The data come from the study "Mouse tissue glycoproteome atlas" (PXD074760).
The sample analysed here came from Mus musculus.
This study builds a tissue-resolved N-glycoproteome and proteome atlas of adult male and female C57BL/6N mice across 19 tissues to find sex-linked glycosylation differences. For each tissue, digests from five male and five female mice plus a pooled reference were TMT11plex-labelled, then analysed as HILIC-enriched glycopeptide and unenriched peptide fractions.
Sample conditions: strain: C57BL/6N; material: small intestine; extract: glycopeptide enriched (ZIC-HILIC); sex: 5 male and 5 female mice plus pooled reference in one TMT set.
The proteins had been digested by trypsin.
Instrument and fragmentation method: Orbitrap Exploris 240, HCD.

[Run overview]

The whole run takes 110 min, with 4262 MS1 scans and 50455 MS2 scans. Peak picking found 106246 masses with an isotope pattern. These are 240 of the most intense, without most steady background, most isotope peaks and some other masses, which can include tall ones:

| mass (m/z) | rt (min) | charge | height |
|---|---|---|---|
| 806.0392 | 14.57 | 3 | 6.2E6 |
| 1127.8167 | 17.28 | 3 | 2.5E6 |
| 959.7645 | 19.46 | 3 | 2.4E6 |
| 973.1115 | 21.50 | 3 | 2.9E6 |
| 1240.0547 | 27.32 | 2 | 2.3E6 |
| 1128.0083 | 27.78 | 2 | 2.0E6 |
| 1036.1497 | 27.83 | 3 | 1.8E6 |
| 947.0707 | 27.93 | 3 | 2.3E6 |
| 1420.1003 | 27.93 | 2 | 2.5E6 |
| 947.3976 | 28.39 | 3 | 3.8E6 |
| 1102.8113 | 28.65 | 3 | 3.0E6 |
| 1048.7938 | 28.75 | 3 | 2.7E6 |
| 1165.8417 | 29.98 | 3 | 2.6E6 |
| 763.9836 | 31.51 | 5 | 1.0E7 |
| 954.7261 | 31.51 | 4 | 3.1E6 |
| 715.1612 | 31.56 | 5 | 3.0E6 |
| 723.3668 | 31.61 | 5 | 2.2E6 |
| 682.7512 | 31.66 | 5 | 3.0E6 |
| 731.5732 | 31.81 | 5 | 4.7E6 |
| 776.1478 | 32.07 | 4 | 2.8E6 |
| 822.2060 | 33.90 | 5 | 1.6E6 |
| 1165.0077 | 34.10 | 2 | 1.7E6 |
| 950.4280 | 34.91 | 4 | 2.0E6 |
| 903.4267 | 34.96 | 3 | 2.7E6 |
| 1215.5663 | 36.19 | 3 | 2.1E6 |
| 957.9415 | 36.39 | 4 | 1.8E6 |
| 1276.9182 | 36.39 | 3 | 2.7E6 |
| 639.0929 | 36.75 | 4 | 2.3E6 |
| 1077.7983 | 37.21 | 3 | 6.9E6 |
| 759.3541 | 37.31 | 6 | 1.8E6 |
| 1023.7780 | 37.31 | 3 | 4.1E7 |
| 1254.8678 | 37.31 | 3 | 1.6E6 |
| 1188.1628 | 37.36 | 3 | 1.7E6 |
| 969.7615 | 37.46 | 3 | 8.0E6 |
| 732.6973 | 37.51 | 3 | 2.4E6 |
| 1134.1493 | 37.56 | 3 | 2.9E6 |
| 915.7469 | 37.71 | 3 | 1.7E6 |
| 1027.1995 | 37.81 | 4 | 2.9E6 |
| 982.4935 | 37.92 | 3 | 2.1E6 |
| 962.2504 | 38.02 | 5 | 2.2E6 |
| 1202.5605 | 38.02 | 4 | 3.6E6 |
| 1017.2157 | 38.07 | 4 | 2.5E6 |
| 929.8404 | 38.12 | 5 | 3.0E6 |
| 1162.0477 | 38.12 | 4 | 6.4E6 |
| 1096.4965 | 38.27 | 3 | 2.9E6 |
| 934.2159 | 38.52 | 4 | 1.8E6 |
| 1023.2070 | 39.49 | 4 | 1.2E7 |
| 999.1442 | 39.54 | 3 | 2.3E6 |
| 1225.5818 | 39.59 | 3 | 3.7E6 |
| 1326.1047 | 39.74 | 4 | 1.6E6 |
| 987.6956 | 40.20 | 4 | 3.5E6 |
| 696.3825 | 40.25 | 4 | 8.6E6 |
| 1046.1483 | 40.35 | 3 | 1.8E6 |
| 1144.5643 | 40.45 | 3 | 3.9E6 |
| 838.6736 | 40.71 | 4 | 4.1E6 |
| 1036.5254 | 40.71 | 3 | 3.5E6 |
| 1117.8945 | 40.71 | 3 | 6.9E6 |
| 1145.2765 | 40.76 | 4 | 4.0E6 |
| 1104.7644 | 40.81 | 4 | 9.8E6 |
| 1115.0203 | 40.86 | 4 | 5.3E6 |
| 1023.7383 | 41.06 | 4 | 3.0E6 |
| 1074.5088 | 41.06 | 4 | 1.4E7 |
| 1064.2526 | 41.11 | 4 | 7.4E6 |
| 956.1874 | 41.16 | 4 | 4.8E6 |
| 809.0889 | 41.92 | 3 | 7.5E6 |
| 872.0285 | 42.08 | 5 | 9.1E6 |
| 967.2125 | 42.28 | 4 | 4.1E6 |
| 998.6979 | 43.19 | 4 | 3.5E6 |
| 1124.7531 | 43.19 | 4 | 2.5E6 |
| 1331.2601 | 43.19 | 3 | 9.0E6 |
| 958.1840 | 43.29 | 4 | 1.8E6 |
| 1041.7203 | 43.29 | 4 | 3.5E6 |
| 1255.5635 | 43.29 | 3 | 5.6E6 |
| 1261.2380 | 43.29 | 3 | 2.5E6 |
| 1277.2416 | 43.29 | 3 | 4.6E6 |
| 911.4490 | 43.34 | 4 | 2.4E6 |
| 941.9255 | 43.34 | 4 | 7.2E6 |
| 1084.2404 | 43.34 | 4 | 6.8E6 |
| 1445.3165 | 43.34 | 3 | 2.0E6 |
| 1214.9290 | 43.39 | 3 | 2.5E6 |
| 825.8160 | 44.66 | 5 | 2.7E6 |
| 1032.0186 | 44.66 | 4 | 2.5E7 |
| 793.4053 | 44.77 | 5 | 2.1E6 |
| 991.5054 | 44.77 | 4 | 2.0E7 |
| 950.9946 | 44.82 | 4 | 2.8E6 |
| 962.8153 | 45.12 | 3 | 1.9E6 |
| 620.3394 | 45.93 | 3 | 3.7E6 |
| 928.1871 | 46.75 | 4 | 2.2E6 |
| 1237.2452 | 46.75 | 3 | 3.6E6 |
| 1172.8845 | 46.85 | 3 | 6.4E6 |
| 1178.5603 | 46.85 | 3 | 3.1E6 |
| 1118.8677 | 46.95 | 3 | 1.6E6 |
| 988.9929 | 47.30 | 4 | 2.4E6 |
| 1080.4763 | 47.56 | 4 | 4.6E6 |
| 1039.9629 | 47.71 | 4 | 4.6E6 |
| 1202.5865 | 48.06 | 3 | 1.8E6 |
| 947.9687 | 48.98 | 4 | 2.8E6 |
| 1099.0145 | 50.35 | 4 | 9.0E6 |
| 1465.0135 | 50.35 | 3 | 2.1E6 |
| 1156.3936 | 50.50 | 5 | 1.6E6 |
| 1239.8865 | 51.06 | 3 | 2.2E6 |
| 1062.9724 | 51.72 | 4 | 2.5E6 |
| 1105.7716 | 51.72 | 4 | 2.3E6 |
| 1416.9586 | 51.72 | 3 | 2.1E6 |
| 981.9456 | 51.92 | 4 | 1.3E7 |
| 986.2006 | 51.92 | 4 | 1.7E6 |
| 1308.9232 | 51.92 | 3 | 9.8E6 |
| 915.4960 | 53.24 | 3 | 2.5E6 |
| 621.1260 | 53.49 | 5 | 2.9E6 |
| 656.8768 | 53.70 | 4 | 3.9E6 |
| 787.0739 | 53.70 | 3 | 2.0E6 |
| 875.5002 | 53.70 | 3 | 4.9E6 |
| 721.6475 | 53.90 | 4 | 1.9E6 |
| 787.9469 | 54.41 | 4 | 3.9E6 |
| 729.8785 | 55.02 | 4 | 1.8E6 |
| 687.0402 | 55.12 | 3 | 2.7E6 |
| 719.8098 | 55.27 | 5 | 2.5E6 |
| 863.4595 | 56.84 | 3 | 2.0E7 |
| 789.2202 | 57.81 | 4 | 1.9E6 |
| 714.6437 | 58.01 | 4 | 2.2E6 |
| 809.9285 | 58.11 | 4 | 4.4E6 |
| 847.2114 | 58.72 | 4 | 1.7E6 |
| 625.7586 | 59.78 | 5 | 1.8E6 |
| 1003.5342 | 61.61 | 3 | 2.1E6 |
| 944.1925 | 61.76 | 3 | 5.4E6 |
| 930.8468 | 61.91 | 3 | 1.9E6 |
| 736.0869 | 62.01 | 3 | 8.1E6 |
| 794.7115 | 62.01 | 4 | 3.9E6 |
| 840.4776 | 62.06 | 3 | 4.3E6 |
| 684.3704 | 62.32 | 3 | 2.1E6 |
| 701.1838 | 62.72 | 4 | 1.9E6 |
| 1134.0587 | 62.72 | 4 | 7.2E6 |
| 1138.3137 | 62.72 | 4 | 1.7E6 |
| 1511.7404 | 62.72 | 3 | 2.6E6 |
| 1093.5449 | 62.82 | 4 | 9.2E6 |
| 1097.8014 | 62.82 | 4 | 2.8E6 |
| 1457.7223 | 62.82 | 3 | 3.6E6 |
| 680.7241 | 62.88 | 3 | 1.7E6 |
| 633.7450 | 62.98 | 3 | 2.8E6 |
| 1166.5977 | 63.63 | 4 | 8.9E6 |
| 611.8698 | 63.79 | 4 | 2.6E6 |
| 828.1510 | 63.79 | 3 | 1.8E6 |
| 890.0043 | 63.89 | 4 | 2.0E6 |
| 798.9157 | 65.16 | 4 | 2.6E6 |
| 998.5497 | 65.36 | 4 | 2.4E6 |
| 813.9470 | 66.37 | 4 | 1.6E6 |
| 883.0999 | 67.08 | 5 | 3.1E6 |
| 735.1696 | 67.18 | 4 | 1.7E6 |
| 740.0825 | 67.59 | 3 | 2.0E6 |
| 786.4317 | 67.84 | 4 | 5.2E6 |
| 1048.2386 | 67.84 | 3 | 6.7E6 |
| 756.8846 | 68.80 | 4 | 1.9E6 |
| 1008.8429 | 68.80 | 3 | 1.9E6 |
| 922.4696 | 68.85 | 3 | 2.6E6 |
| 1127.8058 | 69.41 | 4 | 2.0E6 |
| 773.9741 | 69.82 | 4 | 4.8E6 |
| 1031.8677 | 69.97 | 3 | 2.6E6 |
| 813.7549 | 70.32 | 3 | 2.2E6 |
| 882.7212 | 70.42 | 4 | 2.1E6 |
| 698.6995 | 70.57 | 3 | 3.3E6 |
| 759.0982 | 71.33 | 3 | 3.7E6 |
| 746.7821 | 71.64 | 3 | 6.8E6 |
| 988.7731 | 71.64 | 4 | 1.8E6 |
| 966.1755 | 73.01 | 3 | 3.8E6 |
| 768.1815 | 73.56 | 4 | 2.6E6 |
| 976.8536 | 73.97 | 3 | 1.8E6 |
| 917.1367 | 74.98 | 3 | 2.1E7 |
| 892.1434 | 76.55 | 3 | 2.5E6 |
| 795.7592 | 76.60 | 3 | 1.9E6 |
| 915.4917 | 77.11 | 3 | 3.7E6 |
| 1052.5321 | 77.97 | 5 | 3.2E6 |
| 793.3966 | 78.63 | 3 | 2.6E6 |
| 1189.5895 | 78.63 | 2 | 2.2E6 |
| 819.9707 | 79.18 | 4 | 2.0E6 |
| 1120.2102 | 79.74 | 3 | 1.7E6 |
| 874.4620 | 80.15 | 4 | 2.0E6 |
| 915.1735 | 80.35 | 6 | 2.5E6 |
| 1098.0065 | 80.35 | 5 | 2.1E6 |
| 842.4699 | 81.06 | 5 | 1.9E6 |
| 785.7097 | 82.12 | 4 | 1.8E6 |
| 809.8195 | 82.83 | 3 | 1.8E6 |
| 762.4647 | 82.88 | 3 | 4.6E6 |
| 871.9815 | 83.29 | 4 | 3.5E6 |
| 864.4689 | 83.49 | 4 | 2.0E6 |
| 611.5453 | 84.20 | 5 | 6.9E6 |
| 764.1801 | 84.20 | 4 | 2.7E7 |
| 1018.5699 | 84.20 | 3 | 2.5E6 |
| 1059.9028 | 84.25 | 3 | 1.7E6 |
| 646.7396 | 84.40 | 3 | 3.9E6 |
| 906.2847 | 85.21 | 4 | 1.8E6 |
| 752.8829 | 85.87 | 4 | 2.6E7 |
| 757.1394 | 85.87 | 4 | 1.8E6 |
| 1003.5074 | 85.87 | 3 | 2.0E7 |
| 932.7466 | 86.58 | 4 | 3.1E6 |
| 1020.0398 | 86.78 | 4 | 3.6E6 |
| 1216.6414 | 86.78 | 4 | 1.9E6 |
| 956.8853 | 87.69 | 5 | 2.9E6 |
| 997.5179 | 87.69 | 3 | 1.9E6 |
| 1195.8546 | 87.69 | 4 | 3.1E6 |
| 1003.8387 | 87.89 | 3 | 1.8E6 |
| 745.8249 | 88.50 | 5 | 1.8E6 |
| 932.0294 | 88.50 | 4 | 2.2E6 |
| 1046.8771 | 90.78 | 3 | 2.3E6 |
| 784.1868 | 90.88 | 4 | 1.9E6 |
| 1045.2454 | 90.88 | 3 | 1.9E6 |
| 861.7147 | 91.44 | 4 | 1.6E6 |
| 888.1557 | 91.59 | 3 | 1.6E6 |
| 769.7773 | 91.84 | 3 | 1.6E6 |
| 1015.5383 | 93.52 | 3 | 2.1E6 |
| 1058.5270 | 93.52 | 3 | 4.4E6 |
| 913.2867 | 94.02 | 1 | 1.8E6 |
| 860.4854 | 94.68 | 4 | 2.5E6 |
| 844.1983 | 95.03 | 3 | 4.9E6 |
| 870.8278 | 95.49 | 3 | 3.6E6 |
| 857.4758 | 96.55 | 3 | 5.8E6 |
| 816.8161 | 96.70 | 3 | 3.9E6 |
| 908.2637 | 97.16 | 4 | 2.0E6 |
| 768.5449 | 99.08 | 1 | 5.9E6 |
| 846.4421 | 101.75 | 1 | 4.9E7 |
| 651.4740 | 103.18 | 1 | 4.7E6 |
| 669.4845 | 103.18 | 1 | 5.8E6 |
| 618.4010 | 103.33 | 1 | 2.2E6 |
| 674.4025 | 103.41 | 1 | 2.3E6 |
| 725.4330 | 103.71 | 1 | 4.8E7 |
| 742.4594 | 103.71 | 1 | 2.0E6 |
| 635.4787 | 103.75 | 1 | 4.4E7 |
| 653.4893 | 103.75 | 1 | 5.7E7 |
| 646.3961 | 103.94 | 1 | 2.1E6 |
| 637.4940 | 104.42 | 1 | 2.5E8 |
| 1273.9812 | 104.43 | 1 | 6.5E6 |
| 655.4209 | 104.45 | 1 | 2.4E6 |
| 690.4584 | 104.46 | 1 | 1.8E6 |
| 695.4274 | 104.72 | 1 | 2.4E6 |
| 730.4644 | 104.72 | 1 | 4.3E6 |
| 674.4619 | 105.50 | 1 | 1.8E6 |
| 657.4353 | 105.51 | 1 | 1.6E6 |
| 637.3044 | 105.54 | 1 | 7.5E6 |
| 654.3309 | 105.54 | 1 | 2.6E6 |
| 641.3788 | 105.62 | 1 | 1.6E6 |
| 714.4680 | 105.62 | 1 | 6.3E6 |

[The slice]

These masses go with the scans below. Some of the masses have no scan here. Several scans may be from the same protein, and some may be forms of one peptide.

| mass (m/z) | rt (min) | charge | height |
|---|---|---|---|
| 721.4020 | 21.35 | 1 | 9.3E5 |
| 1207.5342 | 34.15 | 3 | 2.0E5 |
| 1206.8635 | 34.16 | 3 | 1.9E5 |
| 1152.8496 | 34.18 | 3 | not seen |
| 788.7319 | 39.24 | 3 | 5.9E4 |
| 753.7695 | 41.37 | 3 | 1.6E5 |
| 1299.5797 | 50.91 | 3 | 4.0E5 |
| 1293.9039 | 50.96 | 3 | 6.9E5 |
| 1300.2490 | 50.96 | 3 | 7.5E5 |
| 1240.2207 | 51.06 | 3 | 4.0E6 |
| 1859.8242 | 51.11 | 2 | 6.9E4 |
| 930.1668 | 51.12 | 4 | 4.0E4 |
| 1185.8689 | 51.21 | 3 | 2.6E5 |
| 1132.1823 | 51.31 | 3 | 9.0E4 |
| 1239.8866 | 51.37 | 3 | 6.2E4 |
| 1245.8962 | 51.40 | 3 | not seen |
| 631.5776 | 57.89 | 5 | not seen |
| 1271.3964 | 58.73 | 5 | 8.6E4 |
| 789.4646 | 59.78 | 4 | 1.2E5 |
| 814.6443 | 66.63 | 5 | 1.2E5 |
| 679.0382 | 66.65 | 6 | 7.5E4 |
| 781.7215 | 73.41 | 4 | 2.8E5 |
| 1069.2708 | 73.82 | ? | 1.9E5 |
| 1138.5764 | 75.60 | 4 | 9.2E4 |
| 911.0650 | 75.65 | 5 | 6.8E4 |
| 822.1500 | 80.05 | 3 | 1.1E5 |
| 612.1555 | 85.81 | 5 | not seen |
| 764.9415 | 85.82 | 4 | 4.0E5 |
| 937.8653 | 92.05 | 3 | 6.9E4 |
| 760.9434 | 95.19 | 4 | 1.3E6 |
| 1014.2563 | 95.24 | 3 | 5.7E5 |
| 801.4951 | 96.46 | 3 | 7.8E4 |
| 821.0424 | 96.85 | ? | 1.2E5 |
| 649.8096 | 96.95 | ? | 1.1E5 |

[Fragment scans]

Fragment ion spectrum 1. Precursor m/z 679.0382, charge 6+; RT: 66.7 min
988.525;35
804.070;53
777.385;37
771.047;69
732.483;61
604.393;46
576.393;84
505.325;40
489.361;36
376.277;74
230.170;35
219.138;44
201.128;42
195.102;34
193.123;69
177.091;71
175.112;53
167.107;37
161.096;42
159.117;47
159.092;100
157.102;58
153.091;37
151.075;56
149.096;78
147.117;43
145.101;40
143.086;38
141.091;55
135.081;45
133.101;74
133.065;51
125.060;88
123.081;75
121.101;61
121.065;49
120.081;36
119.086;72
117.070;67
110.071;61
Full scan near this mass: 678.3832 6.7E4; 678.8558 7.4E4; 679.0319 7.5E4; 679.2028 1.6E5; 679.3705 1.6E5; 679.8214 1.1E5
Peak assignments: 110.071 [Imm-H], 159.092 [Imm-W], 230.170 [intact tag], 376.277 [y1+], 489.361 [y2+], 576.393 [y3+], 732.483 [y5+]
Peptide: (+229.16)-LGVHALSC(+57.02)HGWVLGEHGDSSVPVWSGVNVAGVSLK(+229.16)
Conf.: 0.60
From: L-lactate dehydrogenase A chain (Ldha, P06151), if the peptide is right

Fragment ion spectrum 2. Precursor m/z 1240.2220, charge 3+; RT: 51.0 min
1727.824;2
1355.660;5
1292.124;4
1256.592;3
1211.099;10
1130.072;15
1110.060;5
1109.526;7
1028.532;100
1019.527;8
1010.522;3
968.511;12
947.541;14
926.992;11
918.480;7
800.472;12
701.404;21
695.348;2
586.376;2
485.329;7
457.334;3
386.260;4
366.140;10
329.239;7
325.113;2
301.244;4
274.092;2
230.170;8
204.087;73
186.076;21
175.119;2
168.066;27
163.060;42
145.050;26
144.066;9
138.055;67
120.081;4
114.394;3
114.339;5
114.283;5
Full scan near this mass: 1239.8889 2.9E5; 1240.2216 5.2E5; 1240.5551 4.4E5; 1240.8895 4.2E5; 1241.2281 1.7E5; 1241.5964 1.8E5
Peak assignments: 120.081 [Imm-F], 138.055 [HexNAc fragment oxonium], 144.066 [HexNAc fragment oxonium], 168.066 [HexNAc-2H2O oxonium], 175.119 [y1+], 186.076 [HexNAc-H2O oxonium], 204.087 [HexNAc oxonium], 230.170 [intact tag], 301.244 [a1+], 329.239 [b1+], 366.140 [HexHexNAc oxonium], 386.260 [b2+], 457.334 [a3+], 485.329 [b3+], 586.376 [b4+], 695.348 [y6+], 701.404 [b5+], 800.472 [b6+], 926.992 [Y0++], 947.541 [b7+], 1028.532 [Y1++], 1130.072 [Y2++], 1211.099 [Y3++], 1292.124 [Y4++]
Peptide: (+229.16)-VGVTDVFPNGTQFSR, glycosylated (about 1865 Da of glycan, composition uncertain), taking the precursor as the M+1 isotope peak
Conf.: 0.90
From: Meprin A subunit beta (Mep1b, Q61847)

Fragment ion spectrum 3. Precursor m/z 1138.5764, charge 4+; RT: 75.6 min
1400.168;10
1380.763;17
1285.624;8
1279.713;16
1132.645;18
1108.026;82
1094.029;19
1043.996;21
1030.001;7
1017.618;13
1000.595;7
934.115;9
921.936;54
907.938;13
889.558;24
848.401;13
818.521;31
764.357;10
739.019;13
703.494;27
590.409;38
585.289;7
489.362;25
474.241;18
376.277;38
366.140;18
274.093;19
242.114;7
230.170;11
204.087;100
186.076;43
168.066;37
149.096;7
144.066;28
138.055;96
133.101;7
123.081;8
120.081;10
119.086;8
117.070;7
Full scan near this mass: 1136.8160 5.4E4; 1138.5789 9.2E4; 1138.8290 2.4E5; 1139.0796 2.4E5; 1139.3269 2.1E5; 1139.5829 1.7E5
Peak assignments: 120.081 [Imm-F], 230.170 [intact tag], 242.114 [int. PGS], 376.277 [y1+], 474.241 [b2+], 489.362 [y2+], 585.289 [int. PGSITE], 590.409 [y3+], 703.494 [y4+], 739.019 [b17+++], 764.357 [b11++], 818.521 [y5+], 848.401 [b13++], 889.558 [y6+], 921.936 [b14++], 1000.595 [y7-NH3+], 1017.618 [y7+], 1043.996 [b16++], 1108.026 [b17++], 1132.645 [y8+], 1279.713 [y9+], 1380.763 [y10+], 1400.168 [b23++]
Peptide: (+229.16)-EDGTWGTEHREPAFPFQPGSITEVC(+57.02)ITFDQADLTIK(+229.16)
Conf.: 0.90
From: Galectin-1 (Lgals1, P16045)

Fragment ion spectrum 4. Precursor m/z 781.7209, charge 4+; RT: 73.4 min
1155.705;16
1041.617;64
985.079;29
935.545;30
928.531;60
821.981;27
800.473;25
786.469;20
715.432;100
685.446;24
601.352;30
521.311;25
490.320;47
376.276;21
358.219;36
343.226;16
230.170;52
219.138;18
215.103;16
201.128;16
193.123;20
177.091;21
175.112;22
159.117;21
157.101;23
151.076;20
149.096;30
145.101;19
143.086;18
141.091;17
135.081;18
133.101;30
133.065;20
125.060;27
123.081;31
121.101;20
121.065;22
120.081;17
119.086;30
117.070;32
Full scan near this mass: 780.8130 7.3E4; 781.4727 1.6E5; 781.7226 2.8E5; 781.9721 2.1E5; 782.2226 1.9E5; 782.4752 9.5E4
Peak assignments: 215.103 [b2+], 230.170 [intact tag], 343.226 [b4++], 358.219 [y4++], 376.276 [y1+], 490.320 [y2+], 521.311 [b7++], 601.352 [y3-NH3+], 685.446 [b4+], 715.432 [y4+], 786.469 [y5+], 800.473 [b5+], 821.981 [y10++], 928.531 [b6+], 1041.617 [b7+]
Peptide: (+42.01)-ATLK(+229.16)DQLIVDLLK(+229.16)EEQAPQNK(+229.16)
Conf.: 0.99
From: L-lactate dehydrogenase A chain (Ldha, P06151) (or a close relative)

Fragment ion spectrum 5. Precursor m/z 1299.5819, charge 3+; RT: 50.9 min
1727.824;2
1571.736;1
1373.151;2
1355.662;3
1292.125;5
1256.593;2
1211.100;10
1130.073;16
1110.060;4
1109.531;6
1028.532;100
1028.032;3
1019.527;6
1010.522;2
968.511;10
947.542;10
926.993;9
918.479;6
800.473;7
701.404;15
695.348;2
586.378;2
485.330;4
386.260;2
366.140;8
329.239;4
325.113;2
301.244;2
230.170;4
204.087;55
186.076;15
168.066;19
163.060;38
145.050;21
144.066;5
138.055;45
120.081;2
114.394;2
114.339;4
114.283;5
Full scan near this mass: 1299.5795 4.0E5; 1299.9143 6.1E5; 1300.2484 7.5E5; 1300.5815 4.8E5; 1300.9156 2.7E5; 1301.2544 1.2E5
Peak assignments: 120.081 [Imm-F], 138.055 [HexNAc fragment oxonium], 144.066 [HexNAc fragment oxonium], 168.066 [HexNAc-2H2O oxonium], 186.076 [HexNAc-H2O oxonium], 204.087 [HexNAc oxonium], 230.170 [intact tag], 301.244 [a1+], 329.239 [b1+], 366.140 [HexHexNAc oxonium], 386.260 [b2+], 485.330 [b3+], 586.378 [b4+], 695.348 [y6+], 701.404 [b5+], 800.473 [b6+], 926.993 [Y0++], 947.542 [b7+], 1028.532 [Y1++], 1130.073 [Y2++], 1211.100 [Y3++], 1292.125 [Y4++], 1373.151 [Y5++]
Peptide: (+229.16)-VGVTDVFPNGTQFSR carrying about 2044 Da of N-glycan of unsettled composition
Conf.: 0.90
From: Meprin A subunit beta (Mep1b, Q61847)

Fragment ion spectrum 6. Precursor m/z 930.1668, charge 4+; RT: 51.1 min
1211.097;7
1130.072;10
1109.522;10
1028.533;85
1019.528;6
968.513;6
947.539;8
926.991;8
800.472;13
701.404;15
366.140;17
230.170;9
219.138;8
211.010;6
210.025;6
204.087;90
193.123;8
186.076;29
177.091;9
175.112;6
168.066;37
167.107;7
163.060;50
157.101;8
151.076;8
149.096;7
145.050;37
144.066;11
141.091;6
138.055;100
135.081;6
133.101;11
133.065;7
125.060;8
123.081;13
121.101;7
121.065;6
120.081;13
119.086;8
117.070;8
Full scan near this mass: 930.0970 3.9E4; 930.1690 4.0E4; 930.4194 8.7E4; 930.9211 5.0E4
Peak assignments: 120.081 [Imm-F], 138.055 [HexNAc fragment oxonium], 144.066 [HexNAc fragment oxonium], 168.066 [HexNAc-2H2O oxonium], 186.076 [HexNAc-H2O oxonium], 204.087 [HexNAc oxonium], 230.170 [intact tag], 366.140 [HexHexNAc oxonium], 701.404 [b5+], 800.472 [b6+], 926.991 [Y0++], 947.539 [b7+], 1028.533 [Y1++], 1130.072 [Y2++], 1211.097 [Y3++]
Peptide: (+229.16)-VGVTDVFPNGTQFSR with an N-glycan of about 1865 Da, composition not settled
Conf.: 0.90
From: Meprin A subunit beta (Mep1b, Q61847)

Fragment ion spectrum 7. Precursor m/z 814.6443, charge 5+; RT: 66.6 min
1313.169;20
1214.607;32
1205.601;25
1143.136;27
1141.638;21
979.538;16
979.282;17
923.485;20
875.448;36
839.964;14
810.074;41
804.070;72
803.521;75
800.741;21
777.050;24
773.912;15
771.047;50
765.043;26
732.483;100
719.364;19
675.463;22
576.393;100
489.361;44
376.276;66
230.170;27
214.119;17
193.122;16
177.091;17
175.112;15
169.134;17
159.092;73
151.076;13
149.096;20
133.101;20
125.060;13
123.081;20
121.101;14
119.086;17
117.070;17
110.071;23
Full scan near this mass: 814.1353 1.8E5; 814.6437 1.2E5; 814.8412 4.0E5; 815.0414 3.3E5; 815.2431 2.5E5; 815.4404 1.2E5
Peak assignments: 110.071 [Imm-H], 159.092 [Imm-W], 214.119 [int. VN], 230.170 [intact tag], 376.276 [y1+], 489.361 [y2+], 576.393 [y3+], 675.463 [y4+], 732.483 [y5+], 773.912 [b12++], 777.050 [b20+++], 803.521 [y6+], 810.074 [b21+++], 875.448 [b23+++], 923.485 [b15++], 1205.601 [b21-H2O++], 1214.607 [b21++]
Peptide: (+229.16)-LGVHALSC(+57.02)HGWVLGEHGDSSVPVWSGVNVAGVSLK(+229.16)
Conf.: 0.90
From: L-lactate dehydrogenase A chain (Ldha, P06151)

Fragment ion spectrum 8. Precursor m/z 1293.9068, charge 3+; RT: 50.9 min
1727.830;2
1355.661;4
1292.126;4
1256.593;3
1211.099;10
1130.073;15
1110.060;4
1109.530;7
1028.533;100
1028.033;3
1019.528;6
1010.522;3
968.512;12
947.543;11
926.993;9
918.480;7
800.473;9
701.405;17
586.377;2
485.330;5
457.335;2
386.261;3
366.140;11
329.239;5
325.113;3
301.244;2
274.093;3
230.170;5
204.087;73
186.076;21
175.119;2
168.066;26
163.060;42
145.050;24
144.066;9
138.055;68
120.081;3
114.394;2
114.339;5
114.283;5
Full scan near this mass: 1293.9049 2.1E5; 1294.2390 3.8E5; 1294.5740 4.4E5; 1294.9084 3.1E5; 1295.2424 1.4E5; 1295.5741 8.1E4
Peak assignments: 120.081 [Imm-F], 138.055 [HexNAc fragment oxonium], 144.066 [HexNAc fragment oxonium], 168.066 [HexNAc-2H2O oxonium], 175.119 [y1+], 186.076 [HexNAc-H2O oxonium], 204.087 [HexNAc oxonium], 230.170 [intact tag], 301.244 [a1+], 329.239 [b1+], 366.140 [HexHexNAc oxonium], 386.261 [b2+], 457.335 [a3+], 485.330 [b3+], 586.377 [b4+], 701.405 [b5+], 800.473 [b6+], 926.993 [Y0++], 947.543 [b7+], 1028.533 [Y1++], 1130.073 [Y2++], 1211.099 [Y3++], 1292.126 [Y4++]
Peptide: (+229.16)-VGVTDVFPNGTQFSR with an N-glycan of about 2027 Da, composition not settled
Conf.: 0.90
From: Meprin A subunit beta (Mep1b, Q61847)

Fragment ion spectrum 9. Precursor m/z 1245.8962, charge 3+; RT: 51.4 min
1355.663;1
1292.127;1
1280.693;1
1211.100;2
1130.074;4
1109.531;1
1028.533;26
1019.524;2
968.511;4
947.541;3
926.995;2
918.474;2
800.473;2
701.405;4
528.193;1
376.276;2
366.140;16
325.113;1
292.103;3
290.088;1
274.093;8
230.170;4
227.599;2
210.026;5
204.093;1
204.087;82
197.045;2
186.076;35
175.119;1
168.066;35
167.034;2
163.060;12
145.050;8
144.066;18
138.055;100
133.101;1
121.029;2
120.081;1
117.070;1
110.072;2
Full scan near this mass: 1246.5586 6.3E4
Peak assignments: 120.081 [Imm-F], 138.055 [HexNAc fragment oxonium], 144.066 [HexNAc fragment oxonium], 168.066 [HexNAc-2H2O oxonium], 175.119 [y1+], 186.076 [HexNAc-H2O oxonium], 204.087 [HexNAc oxonium], 230.170 [intact tag], 274.093 [NeuAc-H2O oxonium], 292.103 [NeuAc oxonium], 366.140 [HexHexNAc oxonium], 528.193 [Hex2HexNAc oxonium], 701.405 [b5+], 800.473 [b6+], 926.995 [Y0++], 947.541 [b7+], 1028.533 [Y1++], 1130.074 [Y2++], 1211.100 [Y3++], 1292.127 [Y4++]
Peptide: (+229.16)-VGVTDVFPNGTQFSR, glycosylated (about 1882 Da of glycan, composition uncertain), taking the precursor as the M+1 isotope peak
Conf.: 0.90
From: Meprin A subunit beta (Mep1b, Q61847)

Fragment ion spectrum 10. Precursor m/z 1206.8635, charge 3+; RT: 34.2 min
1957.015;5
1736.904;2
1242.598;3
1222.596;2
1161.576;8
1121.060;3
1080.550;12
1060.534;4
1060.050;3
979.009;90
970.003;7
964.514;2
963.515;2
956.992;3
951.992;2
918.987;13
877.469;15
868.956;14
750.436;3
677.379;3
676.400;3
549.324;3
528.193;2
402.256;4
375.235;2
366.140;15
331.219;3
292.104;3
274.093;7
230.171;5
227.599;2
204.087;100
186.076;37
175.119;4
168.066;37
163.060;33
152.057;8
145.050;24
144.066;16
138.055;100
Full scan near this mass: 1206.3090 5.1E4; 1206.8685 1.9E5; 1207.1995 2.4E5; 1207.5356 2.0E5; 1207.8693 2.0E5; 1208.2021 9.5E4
Peak assignments: 138.055 [HexNAc fragment oxonium], 144.066 [HexNAc fragment oxonium], 168.066 [HexNAc-2H2O oxonium], 175.119 [y1+], 186.076 [HexNAc-H2O oxonium], 204.087 [HexNAc oxonium], 230.171 [intact tag], 331.219 [b1+], 366.140 [HexHexNAc oxonium], 375.235 [y3+], 402.256 [b2+], 528.193 [Hex2HexNAc oxonium], 549.324 [b3+], 676.400 [y6+], 677.379 [b4+], 877.469 [Y0++], 963.515 [y9+], 964.514 [y9+ isotope], 979.009 [Y1++], 1060.534 [b8-H2O+], 1080.550 [Y2++], 1161.576 [Y3++], 1242.598 [Y4++], 1957.015 [Y1+]
Peptide: (+229.16)-TAFQNGTESTIVTR carrying about 1865 Da of N-glycan of unsettled composition
Conf.: 0.90
From: Meprin A subunit beta (Mep1b, Q61847)

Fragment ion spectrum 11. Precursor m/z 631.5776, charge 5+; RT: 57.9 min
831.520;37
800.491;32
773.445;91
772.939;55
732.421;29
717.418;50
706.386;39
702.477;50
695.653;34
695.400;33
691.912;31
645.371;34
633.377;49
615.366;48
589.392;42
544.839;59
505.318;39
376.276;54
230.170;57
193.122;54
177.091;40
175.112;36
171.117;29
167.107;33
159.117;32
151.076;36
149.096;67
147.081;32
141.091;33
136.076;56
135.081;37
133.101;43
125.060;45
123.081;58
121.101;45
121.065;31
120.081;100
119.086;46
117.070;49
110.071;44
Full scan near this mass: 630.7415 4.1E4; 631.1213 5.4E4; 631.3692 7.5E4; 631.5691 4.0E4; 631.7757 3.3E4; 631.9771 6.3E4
Peak assignments: 136.076 [Imm-Y], 230.170 [intact tag], 544.839 [b6++], 706.386 [b8++], 800.491 [y8+]
Peptide: (+229.16)-IVSSK(+229.16)DYC(+57.02)VTANSK(+229.16)LVIITAGAR
Conf.: 0.60
From: L-lactate dehydrogenase A chain (Ldha, P06151), if the peptide is right

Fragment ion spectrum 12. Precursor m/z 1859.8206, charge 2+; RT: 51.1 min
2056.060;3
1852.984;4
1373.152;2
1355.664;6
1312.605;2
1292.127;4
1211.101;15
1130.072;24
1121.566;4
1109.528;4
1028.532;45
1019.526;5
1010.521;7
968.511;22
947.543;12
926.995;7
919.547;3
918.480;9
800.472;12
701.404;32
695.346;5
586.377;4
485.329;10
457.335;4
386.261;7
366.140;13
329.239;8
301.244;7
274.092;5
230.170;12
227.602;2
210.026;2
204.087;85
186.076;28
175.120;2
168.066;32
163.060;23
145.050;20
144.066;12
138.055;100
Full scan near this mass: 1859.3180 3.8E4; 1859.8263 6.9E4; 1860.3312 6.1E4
Peak assignments: 138.055 [HexNAc fragment oxonium], 144.066 [HexNAc fragment oxonium], 168.066 [HexNAc-2H2O oxonium], 175.120 [y1+], 186.076 [HexNAc-H2O oxonium], 204.087 [HexNAc oxonium], 230.170 [intact tag], 301.244 [a1+], 329.239 [b1+], 366.140 [HexHexNAc oxonium], 386.261 [b2+], 457.335 [a3+], 485.329 [b3+], 586.377 [b4+], 695.346 [y6+], 701.404 [b5+], 800.472 [b6+], 919.547 [a7+], 926.995 [Y0++], 947.543 [b7+], 1028.532 [Y1++], 1130.072 [Y2++], 1211.101 [Y3++], 1292.127 [Y4++], 1373.152 [Y5++], 1852.984 [Y0+], 2056.060 [Y1+]
Peptide: (+229.16)-VGVTDVFPNGTQFSR, glycosylated (about 1865 Da of glycan, composition uncertain), taking the precursor as the M+1 isotope peak
Conf.: 0.90
From: Meprin A subunit beta (Mep1b, Q61847)

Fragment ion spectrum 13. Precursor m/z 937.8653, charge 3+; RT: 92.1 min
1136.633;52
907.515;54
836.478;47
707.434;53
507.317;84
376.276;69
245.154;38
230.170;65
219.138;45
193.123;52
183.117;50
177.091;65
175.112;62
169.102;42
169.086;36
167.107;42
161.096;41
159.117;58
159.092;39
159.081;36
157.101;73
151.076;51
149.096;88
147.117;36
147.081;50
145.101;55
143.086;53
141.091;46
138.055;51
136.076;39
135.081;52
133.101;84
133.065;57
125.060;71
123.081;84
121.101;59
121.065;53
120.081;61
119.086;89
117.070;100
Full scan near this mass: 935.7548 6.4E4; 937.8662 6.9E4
Peak assignments: 136.076 [Imm-Y], 159.092 [Imm-W], 230.170 [intact tag], 376.276 [y1+], 507.317 [y2+], 707.434 [y4+], 836.478 [y5+], 907.515 [y6+], 1136.633 [b8+]
Peptide: LK(+229.16)GYTSWAIGLSVADLAESIMK(+229.16)
Conf.: 0.90
From: L-lactate dehydrogenase A chain (Ldha, P06151)

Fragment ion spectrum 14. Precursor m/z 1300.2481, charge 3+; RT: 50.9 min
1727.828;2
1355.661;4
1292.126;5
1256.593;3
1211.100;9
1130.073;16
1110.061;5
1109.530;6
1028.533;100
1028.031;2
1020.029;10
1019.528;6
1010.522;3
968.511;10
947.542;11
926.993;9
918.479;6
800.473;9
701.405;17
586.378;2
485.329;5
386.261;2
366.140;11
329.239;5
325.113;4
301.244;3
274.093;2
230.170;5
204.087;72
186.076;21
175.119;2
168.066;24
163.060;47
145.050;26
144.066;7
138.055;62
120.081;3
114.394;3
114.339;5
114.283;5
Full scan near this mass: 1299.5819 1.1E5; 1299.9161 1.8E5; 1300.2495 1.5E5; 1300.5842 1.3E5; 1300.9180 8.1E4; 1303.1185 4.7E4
Peak assignments: 120.081 [Imm-F], 138.055 [HexNAc fragment oxonium], 144.066 [HexNAc fragment oxonium], 168.066 [HexNAc-2H2O oxonium], 175.119 [y1+], 186.076 [HexNAc-H2O oxonium], 204.087 [HexNAc oxonium], 230.170 [intact tag], 274.093 [NeuAc-H2O oxonium], 301.244 [a1+], 329.239 [b1+], 366.140 [HexHexNAc oxonium], 386.261 [b2+], 485.329 [b3+], 586.378 [b4+], 701.405 [b5+], 800.473 [b6+], 926.993 [Y0++], 947.542 [b7+], 1028.533 [Y1++], 1130.073 [Y2++], 1211.100 [Y3++], 1292.126 [Y4++]
Peptide: (+229.16)-VGVTDVFPNGTQFSR plus an N-glycan near 2044 Da; its composition is open, taking the precursor as the M+2 isotope peak
Conf.: 0.90
From: Meprin A subunit beta (Mep1b, Q61847)

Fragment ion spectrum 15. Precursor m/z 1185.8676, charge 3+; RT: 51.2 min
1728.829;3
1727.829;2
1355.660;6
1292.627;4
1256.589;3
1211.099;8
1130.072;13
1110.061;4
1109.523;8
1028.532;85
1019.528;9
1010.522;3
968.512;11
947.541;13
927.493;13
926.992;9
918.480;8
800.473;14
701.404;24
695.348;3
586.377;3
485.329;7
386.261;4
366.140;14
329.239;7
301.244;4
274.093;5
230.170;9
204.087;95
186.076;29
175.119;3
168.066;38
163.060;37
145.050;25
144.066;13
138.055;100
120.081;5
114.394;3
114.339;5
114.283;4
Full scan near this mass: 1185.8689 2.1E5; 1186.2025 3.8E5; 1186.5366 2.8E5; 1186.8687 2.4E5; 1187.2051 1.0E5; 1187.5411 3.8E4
Peak assignments: 120.081 [Imm-F], 138.055 [HexNAc fragment oxonium], 144.066 [HexNAc fragment oxonium], 168.066 [HexNAc-2H2O oxonium], 175.119 [y1+], 186.076 [HexNAc-H2O oxonium], 204.087 [HexNAc oxonium], 230.170 [intact tag], 301.244 [a1+], 329.239 [b1+], 366.140 [HexHexNAc oxonium], 386.261 [b2+], 485.329 [b3+], 586.377 [b4+], 695.348 [y6+], 701.404 [b5+], 800.473 [b6+], 926.992 [Y0++], 927.493 [Y0++ isotope], 947.541 [b7+], 1028.532 [Y1++], 1130.072 [Y2++], 1211.099 [Y3++]
Peptide: (+229.16)-VGVTDVFPNGTQFSR plus an N-glycan near 1703 Da; its composition is open
Conf.: 0.90
From: Meprin A subunit beta (Mep1b, Q61847)

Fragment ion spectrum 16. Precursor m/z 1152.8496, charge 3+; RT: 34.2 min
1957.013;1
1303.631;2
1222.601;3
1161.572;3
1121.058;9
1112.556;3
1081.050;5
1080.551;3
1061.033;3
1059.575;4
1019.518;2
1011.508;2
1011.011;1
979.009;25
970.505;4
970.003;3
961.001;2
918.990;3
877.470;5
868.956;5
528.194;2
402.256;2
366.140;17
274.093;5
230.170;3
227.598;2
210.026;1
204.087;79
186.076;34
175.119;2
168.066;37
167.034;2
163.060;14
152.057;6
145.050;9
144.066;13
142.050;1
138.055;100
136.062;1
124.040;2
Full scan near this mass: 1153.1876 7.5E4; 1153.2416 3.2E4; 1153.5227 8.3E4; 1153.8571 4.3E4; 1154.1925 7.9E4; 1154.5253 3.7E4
Peak assignments: no ion series assigned
Peptide: unassigned

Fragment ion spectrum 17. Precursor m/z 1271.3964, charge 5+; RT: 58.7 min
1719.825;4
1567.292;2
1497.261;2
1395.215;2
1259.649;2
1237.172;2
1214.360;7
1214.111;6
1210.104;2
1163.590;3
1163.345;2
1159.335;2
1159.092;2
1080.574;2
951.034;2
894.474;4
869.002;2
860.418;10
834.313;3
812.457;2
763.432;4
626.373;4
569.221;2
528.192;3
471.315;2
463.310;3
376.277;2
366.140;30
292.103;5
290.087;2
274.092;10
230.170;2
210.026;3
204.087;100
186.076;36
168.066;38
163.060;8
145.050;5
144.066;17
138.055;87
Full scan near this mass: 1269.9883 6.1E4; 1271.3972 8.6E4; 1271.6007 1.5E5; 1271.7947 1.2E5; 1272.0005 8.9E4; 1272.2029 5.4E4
Peak assignments: no ion series assigned
Peptide: none found

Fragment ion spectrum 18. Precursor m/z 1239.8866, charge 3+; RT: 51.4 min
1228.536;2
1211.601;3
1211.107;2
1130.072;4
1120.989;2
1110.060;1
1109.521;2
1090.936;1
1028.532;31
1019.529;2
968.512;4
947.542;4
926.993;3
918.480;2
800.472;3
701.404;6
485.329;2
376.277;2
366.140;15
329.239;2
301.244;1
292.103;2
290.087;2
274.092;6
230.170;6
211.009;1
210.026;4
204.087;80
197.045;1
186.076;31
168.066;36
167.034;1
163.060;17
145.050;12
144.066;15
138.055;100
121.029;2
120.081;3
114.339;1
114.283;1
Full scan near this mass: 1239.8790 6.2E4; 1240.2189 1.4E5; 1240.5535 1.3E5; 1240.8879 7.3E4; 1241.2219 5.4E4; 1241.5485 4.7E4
Peak assignments: 120.081 [Imm-F], 138.055 [HexNAc fragment oxonium], 144.066 [HexNAc fragment oxonium], 168.066 [HexNAc-2H2O oxonium], 186.076 [HexNAc-H2O oxonium], 204.087 [HexNAc oxonium], 230.170 [intact tag], 301.244 [a1+], 329.239 [b1+], 366.140 [HexHexNAc oxonium], 485.329 [b3+], 701.404 [b5+], 800.472 [b6+], 926.993 [Y0++], 947.542 [b7+], 1028.532 [Y1++], 1130.072 [Y2++], 1211.107 [Y3++], 1211.601 [Y3++ isotope]
Peptide: (+229.16)-VGVTDVFPNGTQFSR, glycosylated (about 1865 Da of glycan, composition uncertain)
Conf.: 0.90
From: Meprin A subunit beta (Mep1b, Q61847)

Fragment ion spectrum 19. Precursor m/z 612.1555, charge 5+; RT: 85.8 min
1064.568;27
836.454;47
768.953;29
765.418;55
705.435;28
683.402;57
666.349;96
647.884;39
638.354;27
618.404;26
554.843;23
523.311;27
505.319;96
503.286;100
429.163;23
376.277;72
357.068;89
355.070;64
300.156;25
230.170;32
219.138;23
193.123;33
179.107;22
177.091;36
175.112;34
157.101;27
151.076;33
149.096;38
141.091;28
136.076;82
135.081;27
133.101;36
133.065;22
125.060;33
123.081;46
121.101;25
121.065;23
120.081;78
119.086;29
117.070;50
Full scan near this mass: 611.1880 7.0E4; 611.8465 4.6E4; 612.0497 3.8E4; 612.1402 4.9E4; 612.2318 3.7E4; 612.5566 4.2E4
Peak assignments: 136.076 [Imm-Y], 230.170 [intact tag], 376.277 [y1+], 523.311 [y2+], 554.843 [b6++], 647.884 [b7++], 683.402 [b8++]
Peptide: (+229.16)-LK(+229.16)GYTSWAIGLSVADLAESIM(+15.99)K(+229.16)
Conf.: 0.60
From: L-lactate dehydrogenase A chain (Ldha, P06151), if the peptide is right

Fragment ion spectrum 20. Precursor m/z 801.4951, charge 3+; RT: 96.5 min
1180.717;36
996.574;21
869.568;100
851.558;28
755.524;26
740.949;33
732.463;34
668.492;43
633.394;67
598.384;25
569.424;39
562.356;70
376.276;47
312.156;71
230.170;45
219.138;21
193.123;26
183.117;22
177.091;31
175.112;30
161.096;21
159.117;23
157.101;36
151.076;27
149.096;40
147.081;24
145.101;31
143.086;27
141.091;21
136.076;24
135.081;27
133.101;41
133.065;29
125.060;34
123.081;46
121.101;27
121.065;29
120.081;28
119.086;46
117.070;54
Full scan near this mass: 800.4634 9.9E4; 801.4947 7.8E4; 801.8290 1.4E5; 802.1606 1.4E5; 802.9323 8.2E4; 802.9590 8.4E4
Peak assignments: 136.076 [Imm-Y], 230.170 [intact tag], 312.156 [int. PVD], 376.276 [y1+], 562.356 [y2+], 569.424 [b3+], 633.394 [y3+], 668.492 [b4+], 732.463 [y4+], 755.524 [b5+], 851.558 [b6-H2O+], 869.568 [b6+], 996.574 [y6+], 1180.717 [b9+]
Peptide: (+229.16)-LLIVSNPVDILTYVAWK(+229.16)
Conf.: 0.99
From: L-lactate dehydrogenase A chain (Ldha, P06151)

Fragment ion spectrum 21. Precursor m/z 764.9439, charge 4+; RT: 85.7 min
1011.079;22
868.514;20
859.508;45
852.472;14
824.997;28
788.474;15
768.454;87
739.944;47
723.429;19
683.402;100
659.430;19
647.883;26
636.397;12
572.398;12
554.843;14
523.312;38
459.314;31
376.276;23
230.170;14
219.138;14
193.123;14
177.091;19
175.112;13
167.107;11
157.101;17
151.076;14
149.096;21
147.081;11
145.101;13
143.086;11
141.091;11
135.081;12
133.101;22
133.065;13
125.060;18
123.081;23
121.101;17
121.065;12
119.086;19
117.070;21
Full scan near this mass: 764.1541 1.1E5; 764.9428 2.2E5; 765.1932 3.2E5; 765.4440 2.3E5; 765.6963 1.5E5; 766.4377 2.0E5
Peak assignments: 230.170 [intact tag], 376.276 [y1+], 459.314 [y2-CH4SO+], 523.312 [y2+], 554.843 [b6++], 572.398 [y3-CH4SO+], 636.397 [y3+], 647.883 [b7++], 659.430 [y4-CH4SO+], 683.402 [b8++], 723.429 [y4+], 739.944 [b9++], 768.454 [b10++], 788.474 [y5-CH4SO+], 824.997 [b11++], 852.472 [y5+], 859.508 [b12-H2O++], 868.514 [b12++], 1011.079 [b15++]
Peptide: (+229.16)-LK(+229.16)GYTSWAIGLSVADLAESIM(+15.99)K(+229.16)
Conf.: 0.99
From: L-lactate dehydrogenase A chain (Ldha, P06151)

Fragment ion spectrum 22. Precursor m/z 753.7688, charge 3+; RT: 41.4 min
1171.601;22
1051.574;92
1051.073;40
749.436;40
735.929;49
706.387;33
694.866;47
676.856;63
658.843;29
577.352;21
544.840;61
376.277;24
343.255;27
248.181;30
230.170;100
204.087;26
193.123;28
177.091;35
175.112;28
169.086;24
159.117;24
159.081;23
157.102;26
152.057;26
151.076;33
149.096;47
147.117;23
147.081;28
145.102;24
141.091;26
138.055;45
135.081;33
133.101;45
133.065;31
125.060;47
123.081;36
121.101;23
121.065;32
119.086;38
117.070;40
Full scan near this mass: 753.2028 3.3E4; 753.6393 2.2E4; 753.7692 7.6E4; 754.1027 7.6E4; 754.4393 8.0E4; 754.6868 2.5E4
Peak assignments: 230.170 [intact tag], 343.255 [b1+], 376.277 [y1+], 544.840 [b6++], 577.352 [y3+], 706.387 [b8++], 749.436 [y5+], 1171.601 [y8+]
Peptide: (+229.16)-IVSSK(+229.16)DYC(+57.02)VTANSK(+229.16)
Conf.: 0.90
From: L-lactate dehydrogenase A chain (Ldha, P06151)

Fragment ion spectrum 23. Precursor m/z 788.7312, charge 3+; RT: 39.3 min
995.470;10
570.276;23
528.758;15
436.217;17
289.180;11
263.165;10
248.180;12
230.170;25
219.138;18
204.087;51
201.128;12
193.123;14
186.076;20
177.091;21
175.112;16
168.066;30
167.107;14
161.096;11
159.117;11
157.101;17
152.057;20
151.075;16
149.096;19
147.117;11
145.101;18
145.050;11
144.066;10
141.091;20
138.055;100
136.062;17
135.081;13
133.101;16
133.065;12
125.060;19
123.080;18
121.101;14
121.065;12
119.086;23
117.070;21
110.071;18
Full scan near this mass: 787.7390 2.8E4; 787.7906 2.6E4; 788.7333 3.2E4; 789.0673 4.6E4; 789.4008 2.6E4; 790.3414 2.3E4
Peak assignments: 110.071 [Imm-H], 230.170 [intact tag], 436.217 [b6++], 528.758 [b8++], 570.276 [b9-H2O++], 995.470 [y6+]
Peptide: (+229.16)-FNAHGDANTIVC(+57.02)NTK(+229.16)ED
Conf.: 0.60
Competing matches: (+229.16)-ISPC(+57.02)ENFTRSSESQHSLR 0.05
Another sequence also explains some of the peaks.
From: Galectin-1 (Lgals1, P16045), if the peptide is right

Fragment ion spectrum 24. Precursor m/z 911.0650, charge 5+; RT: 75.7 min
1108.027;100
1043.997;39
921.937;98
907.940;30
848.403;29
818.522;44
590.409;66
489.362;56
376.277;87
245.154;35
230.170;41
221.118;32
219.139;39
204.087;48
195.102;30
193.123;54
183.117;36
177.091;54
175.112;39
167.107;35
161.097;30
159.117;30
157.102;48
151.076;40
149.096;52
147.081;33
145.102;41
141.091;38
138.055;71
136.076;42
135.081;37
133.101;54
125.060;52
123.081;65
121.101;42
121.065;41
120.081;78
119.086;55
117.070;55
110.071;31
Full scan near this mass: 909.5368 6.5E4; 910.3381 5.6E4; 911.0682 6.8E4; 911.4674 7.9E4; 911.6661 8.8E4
The same neutral mass as scan 3, in a different charge state and at about the same time. Shared peaks include scan 3's b13++, b14++, b16++, b17++, y1+, y2+, y3+ and y5+.
Peak assignments: 110.071 [Imm-H], 120.081 [Imm-F], 230.170 [intact tag], 376.277 [y1+], 489.362 [y2+], 590.409 [y3+], 818.522 [y5+], 848.403 [b13++], 921.937 [b14++], 1043.997 [b16++], 1108.027 [b17++]
Peptide: (+229.16)-EDGTWGTEHREPAFPFQPGSITEVC(+57.02)ITFDQADLTIK(+229.16)
Conf.: 0.60
From: Galectin-1 (Lgals1, P16045), if the peptide is right

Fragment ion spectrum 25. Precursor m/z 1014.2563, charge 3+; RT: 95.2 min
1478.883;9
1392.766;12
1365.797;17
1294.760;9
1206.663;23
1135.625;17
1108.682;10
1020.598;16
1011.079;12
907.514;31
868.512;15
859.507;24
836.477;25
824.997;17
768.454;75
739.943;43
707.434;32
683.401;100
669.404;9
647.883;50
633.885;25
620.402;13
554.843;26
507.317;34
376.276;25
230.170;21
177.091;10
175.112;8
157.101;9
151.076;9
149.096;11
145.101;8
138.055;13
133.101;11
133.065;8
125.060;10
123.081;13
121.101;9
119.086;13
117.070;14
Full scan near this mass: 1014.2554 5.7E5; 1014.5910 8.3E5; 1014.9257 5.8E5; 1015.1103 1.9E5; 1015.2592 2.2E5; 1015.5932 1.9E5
Against scan 13, the neutral mass is about 229.17 Da heavier. Shared peaks include that scan's y1+, y2+, y4+, y5+ and y6+. Moved by the same mass: that scan's b8+ to 1365.797.
Peak assignments: 230.170 [intact tag], 376.276 [y1+], 507.317 [y2+], 554.843 [b6++], 620.402 [y3+], 647.883 [b7++], 683.401 [b8++], 707.434 [y4+], 739.943 [b9++], 768.454 [b10++], 824.997 [b11++], 836.477 [y5+], 859.507 [b12-H2O++], 868.512 [b12++], 907.514 [y6+], 1011.079 [b15++], 1020.598 [y7+], 1108.682 [b6+], 1135.625 [y8+], 1206.663 [y9+], 1294.760 [b7+], 1365.797 [b8+], 1392.766 [y11+], 1478.883 [b9+]
Peptide: (+229.16)-LK(+229.16)GYTSWAIGLSVADLAESIMK(+229.16)
Conf.: 0.99
From: L-lactate dehydrogenase A chain (Ldha, P06151)

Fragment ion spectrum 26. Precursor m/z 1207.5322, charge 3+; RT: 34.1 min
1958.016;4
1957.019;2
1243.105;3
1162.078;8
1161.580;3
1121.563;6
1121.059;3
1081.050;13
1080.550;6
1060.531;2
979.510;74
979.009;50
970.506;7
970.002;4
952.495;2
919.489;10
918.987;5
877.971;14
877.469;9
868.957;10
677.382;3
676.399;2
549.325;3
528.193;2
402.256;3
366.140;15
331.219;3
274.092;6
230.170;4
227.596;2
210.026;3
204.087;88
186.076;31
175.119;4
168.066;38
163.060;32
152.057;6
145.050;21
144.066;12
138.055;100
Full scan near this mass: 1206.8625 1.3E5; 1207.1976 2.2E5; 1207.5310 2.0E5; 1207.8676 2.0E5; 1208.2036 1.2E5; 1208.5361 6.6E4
Peak assignments: 138.055 [HexNAc fragment oxonium], 144.066 [HexNAc fragment oxonium], 168.066 [HexNAc-2H2O oxonium], 175.119 [y1+], 186.076 [HexNAc-H2O oxonium], 204.087 [HexNAc oxonium], 230.170 [intact tag], 331.219 [b1+], 366.140 [HexHexNAc oxonium], 402.256 [b2+], 528.193 [Hex2HexNAc oxonium], 549.325 [b3+], 676.399 [y6+], 677.382 [b4+], 877.469 [Y0++], 877.971 [Y0++ isotope], 979.009 [Y1++], 979.510 [Y1++ isotope], 1060.531 [b8-H2O+], 1080.550 [Y2++], 1081.050 [Y2++ isotope], 1161.580 [Y3++], 1162.078 [Y3++ isotope], 1957.019 [Y1+], 1958.016 [Y1+ isotope]
Peptide: (+229.16)-TAFQNGTESTIVTR plus an N-glycan near 1865 Da; its composition is open, taking the precursor as the M+2 isotope peak
Conf.: 0.90
From: Meprin A subunit beta (Mep1b, Q61847)

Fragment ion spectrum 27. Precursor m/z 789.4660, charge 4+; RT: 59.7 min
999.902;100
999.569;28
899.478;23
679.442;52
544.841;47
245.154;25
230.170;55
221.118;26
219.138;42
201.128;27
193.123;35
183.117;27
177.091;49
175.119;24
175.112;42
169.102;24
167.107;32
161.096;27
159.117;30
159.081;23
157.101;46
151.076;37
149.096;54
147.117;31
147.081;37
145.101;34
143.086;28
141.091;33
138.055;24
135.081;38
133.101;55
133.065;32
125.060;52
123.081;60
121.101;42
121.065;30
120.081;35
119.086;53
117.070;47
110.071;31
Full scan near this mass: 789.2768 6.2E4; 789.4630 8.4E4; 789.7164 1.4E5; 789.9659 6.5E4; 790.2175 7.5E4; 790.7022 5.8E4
Peak assignments: 175.119 [y1+], 230.170 [intact tag], 544.841 [b6++], 679.442 [y11++], 899.478 [b12++]
Peptide: (+229.16)-IVSSK(+229.16)DYC(+57.02)VTAN(+0.98)SK(+229.16)LVIITAGAR
Conf.: 0.45
Competing matches: (+229.16)-IVSSK(+229.16)DYC(+57.02)VTANSK(+229.16)LVIITAGAR as its M+1 isotope 0.05
Either deamidation, or the instrument picked a heavier isotope.
From: L-lactate dehydrogenase A chain (Ldha, P06151), if the peptide is right

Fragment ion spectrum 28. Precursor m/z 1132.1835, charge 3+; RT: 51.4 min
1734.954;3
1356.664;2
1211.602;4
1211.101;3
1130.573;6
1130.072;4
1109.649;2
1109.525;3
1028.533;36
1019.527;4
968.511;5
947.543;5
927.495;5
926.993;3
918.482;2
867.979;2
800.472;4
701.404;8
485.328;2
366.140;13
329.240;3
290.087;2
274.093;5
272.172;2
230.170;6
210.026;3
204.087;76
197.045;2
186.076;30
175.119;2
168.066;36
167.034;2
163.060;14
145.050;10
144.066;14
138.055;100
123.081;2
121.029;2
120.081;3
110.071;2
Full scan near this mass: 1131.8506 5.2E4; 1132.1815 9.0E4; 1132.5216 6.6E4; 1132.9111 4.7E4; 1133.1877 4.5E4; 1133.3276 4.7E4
Peak assignments: 120.081 [Imm-F], 138.055 [HexNAc fragment oxonium], 144.066 [HexNAc fragment oxonium], 168.066 [HexNAc-2H2O oxonium], 175.119 [y1+], 186.076 [HexNAc-H2O oxonium], 204.087 [HexNAc oxonium], 230.170 [intact tag], 329.240 [b1+], 366.140 [HexHexNAc oxonium], 485.328 [b3+], 701.404 [b5+], 800.472 [b6+], 926.993 [Y0++], 927.495 [Y0++ isotope], 947.543 [b7+], 1028.533 [Y1++], 1130.072 [Y2++], 1130.573 [Y2++ isotope], 1211.101 [Y3++], 1211.602 [Y3++ isotope]
Peptide: (+229.16)-VGVTDVFPNGTQFSR, glycosylated (about 1541 Da of glycan, composition uncertain), taking the precursor as the M+1 isotope peak
Conf.: 0.90
From: Meprin A subunit beta (Mep1b, Q61847)

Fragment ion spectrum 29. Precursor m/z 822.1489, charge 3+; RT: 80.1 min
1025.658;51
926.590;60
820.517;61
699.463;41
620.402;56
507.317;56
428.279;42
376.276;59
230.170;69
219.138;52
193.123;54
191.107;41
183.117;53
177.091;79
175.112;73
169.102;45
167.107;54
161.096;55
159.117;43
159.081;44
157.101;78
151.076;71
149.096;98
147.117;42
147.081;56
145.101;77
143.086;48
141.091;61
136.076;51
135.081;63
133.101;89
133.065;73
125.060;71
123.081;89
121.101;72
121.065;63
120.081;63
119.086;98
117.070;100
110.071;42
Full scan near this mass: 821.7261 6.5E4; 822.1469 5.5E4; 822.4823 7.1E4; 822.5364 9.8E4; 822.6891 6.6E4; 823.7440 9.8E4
Peak assignments: 230.170 [intact tag], 376.276 [y1+], 507.317 [y2+], 620.402 [y3+], 699.463 [b5+], 820.517 [y5+], 926.590 [b8+], 1025.658 [b9+]
Peptide: (+229.16)-ITVVGVGAVGM(+15.99)AC(+57.02)AISILMK(+229.16)
Conf.: 0.90
From: L-lactate dehydrogenase A chain (Ldha, P06151)

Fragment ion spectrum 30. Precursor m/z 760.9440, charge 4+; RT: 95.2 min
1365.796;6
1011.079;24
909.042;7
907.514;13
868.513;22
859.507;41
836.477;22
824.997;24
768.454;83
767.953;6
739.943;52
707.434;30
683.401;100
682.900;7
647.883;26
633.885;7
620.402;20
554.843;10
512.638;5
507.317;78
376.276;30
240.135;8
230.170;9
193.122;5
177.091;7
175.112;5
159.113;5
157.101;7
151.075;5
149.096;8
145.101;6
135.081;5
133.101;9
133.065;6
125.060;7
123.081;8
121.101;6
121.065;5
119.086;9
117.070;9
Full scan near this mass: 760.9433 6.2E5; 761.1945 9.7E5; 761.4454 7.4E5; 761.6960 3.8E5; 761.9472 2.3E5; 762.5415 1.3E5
The same neutral mass as scan 25, in a different charge state and at about the same time. The peaks in common include that scan's b12++, b15++, y1+, y2+, y3+, y4+, y5+ and y6+.
Peak assignments: 230.170 [intact tag], 376.276 [y1+], 507.317 [y2+], 554.843 [b6++], 620.402 [y3+], 647.883 [b7++], 683.401 [b8++], 707.434 [y4+], 739.943 [b9++], 768.454 [b10++], 824.997 [b11++], 836.477 [y5+], 859.507 [b12-H2O++], 868.513 [b12++], 907.514 [y6+], 909.042 [b13-H2O++], 1011.079 [b15++], 1365.796 [b8+]
Peptide: (+229.16)-LK(+229.16)GYTSWAIGLSVADLAESIMK(+229.16)
Conf.: 0.99
From: L-lactate dehydrogenase A chain (Ldha, P06151)

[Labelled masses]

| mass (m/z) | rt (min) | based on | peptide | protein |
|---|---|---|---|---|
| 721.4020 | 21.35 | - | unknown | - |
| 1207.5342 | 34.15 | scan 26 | (+229.16)-TAFQNGTESTIVTR with an N-glycan of about 1865 Da, composition not settled, taking the precursor as the M+2 isotope peak | Mep1b |
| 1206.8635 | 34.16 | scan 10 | (+229.16)-TAFQNGTESTIVTR carrying about 1865 Da of N-glycan of unsettled composition | Mep1b |
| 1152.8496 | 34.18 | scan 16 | unknown | - |
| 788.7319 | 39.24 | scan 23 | (+229.16)-FNAHGDANTIVC(+57.02)NTK(+229.16)ED (uncertain) | Lgals1, if the peptide is right |
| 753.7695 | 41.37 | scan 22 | (+229.16)-IVSSK(+229.16)DYC(+57.02)VTANSK(+229.16) | Ldha |
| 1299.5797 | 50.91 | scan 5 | (+229.16)-VGVTDVFPNGTQFSR, glycosylated (about 2044 Da of glycan, composition uncertain) | Mep1b |
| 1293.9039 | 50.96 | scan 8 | (+229.16)-VGVTDVFPNGTQFSR carrying about 2027 Da of N-glycan of unsettled composition | Mep1b |
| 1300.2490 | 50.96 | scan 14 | (+229.16)-VGVTDVFPNGTQFSR plus an N-glycan near 2044 Da; its composition is open, taking the precursor as the M+2 isotope peak | Mep1b |
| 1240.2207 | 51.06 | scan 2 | (+229.16)-VGVTDVFPNGTQFSR carrying about 1865 Da of N-glycan of unsettled composition, taking the precursor as the M+1 isotope peak | Mep1b |
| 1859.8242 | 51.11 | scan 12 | (+229.16)-VGVTDVFPNGTQFSR carrying about 1865 Da of N-glycan of unsettled composition, taking the precursor as the M+1 isotope peak | Mep1b |
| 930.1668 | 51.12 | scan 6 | (+229.16)-VGVTDVFPNGTQFSR plus an N-glycan near 1865 Da; its composition is open | Mep1b |
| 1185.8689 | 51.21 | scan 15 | (+229.16)-VGVTDVFPNGTQFSR carrying about 1703 Da of N-glycan of unsettled composition | Mep1b |
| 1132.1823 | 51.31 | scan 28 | (+229.16)-VGVTDVFPNGTQFSR carrying about 1541 Da of N-glycan of unsettled composition, taking the precursor as the M+1 isotope peak | Mep1b |
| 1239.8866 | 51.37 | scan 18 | (+229.16)-VGVTDVFPNGTQFSR plus an N-glycan near 1865 Da; its composition is open | Mep1b |
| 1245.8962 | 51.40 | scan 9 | (+229.16)-VGVTDVFPNGTQFSR plus an N-glycan near 1882 Da; its composition is open, taking the precursor as the M+1 isotope peak | Mep1b |
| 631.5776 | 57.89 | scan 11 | (+229.16)-IVSSK(+229.16)DYC(+57.02)VTANSK(+229.16)LVIITAGAR (uncertain) | Ldha, if the peptide is right |
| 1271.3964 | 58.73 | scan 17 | unknown | - |
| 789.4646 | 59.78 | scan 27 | (+229.16)-IVSSK(+229.16)DYC(+57.02)VTAN(+0.98)SK(+229.16)LVIITAGAR (only a guess) | Ldha, if the peptide is right |
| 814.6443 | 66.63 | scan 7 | (+229.16)-LGVHALSC(+57.02)HGWVLGEHGDSSVPVWSGVNVAGVSLK(+229.16) | Ldha |
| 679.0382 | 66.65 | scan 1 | (+229.16)-LGVHALSC(+57.02)HGWVLGEHGDSSVPVWSGVNVAGVSLK(+229.16) (uncertain) | Ldha, if the peptide is right |
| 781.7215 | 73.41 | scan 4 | (+42.01)-ATLK(+229.16)DQLIVDLLK(+229.16)EEQAPQNK(+229.16) | Ldha (or a close relative) |
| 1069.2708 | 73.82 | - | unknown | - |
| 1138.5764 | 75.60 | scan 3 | (+229.16)-EDGTWGTEHREPAFPFQPGSITEVC(+57.02)ITFDQADLTIK(+229.16) | Lgals1 |
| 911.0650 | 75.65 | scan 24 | (+229.16)-EDGTWGTEHREPAFPFQPGSITEVC(+57.02)ITFDQADLTIK(+229.16) (uncertain) | Lgals1, if the peptide is right |
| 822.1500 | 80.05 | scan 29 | (+229.16)-ITVVGVGAVGM(+15.99)AC(+57.02)AISILMK(+229.16) | Ldha |
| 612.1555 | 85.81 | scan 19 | (+229.16)-LK(+229.16)GYTSWAIGLSVADLAESIM(+15.99)K(+229.16) (uncertain) | Ldha, if the peptide is right |
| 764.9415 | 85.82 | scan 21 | (+229.16)-LK(+229.16)GYTSWAIGLSVADLAESIM(+15.99)K(+229.16) | Ldha |
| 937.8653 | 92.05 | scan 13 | LK(+229.16)GYTSWAIGLSVADLAESIMK(+229.16) | Ldha |
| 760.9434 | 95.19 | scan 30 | (+229.16)-LK(+229.16)GYTSWAIGLSVADLAESIMK(+229.16) | Ldha |
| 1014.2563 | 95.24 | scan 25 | (+229.16)-LK(+229.16)GYTSWAIGLSVADLAESIMK(+229.16) | Ldha |
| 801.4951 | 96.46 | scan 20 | (+229.16)-LLIVSNPVDILTYVAWK(+229.16) | Ldha |
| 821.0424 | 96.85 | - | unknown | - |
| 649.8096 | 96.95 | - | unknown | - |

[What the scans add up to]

- Scans 2, 5, 6, 8, 9, 10, 12, 14, 15, 18, 26 and 28: 2 peptides of Meprin A subunit beta (Mep1b, Q61847). These scans cover residues 215-228 and 540-554 of its 704 residues.
- Scans 4, 7, 13, 20, 21, 22, 25, 29 and 30: 6 peptides of L-lactate dehydrogenase A chain (Ldha, P06151). These scans cover residues 2-42, 77-90, 133-149, 178-212 and 244-265 of its 332 residues. 1 of the peptides could also come from a close relative. Scans 1, 11, 19 and 27 may belong here too.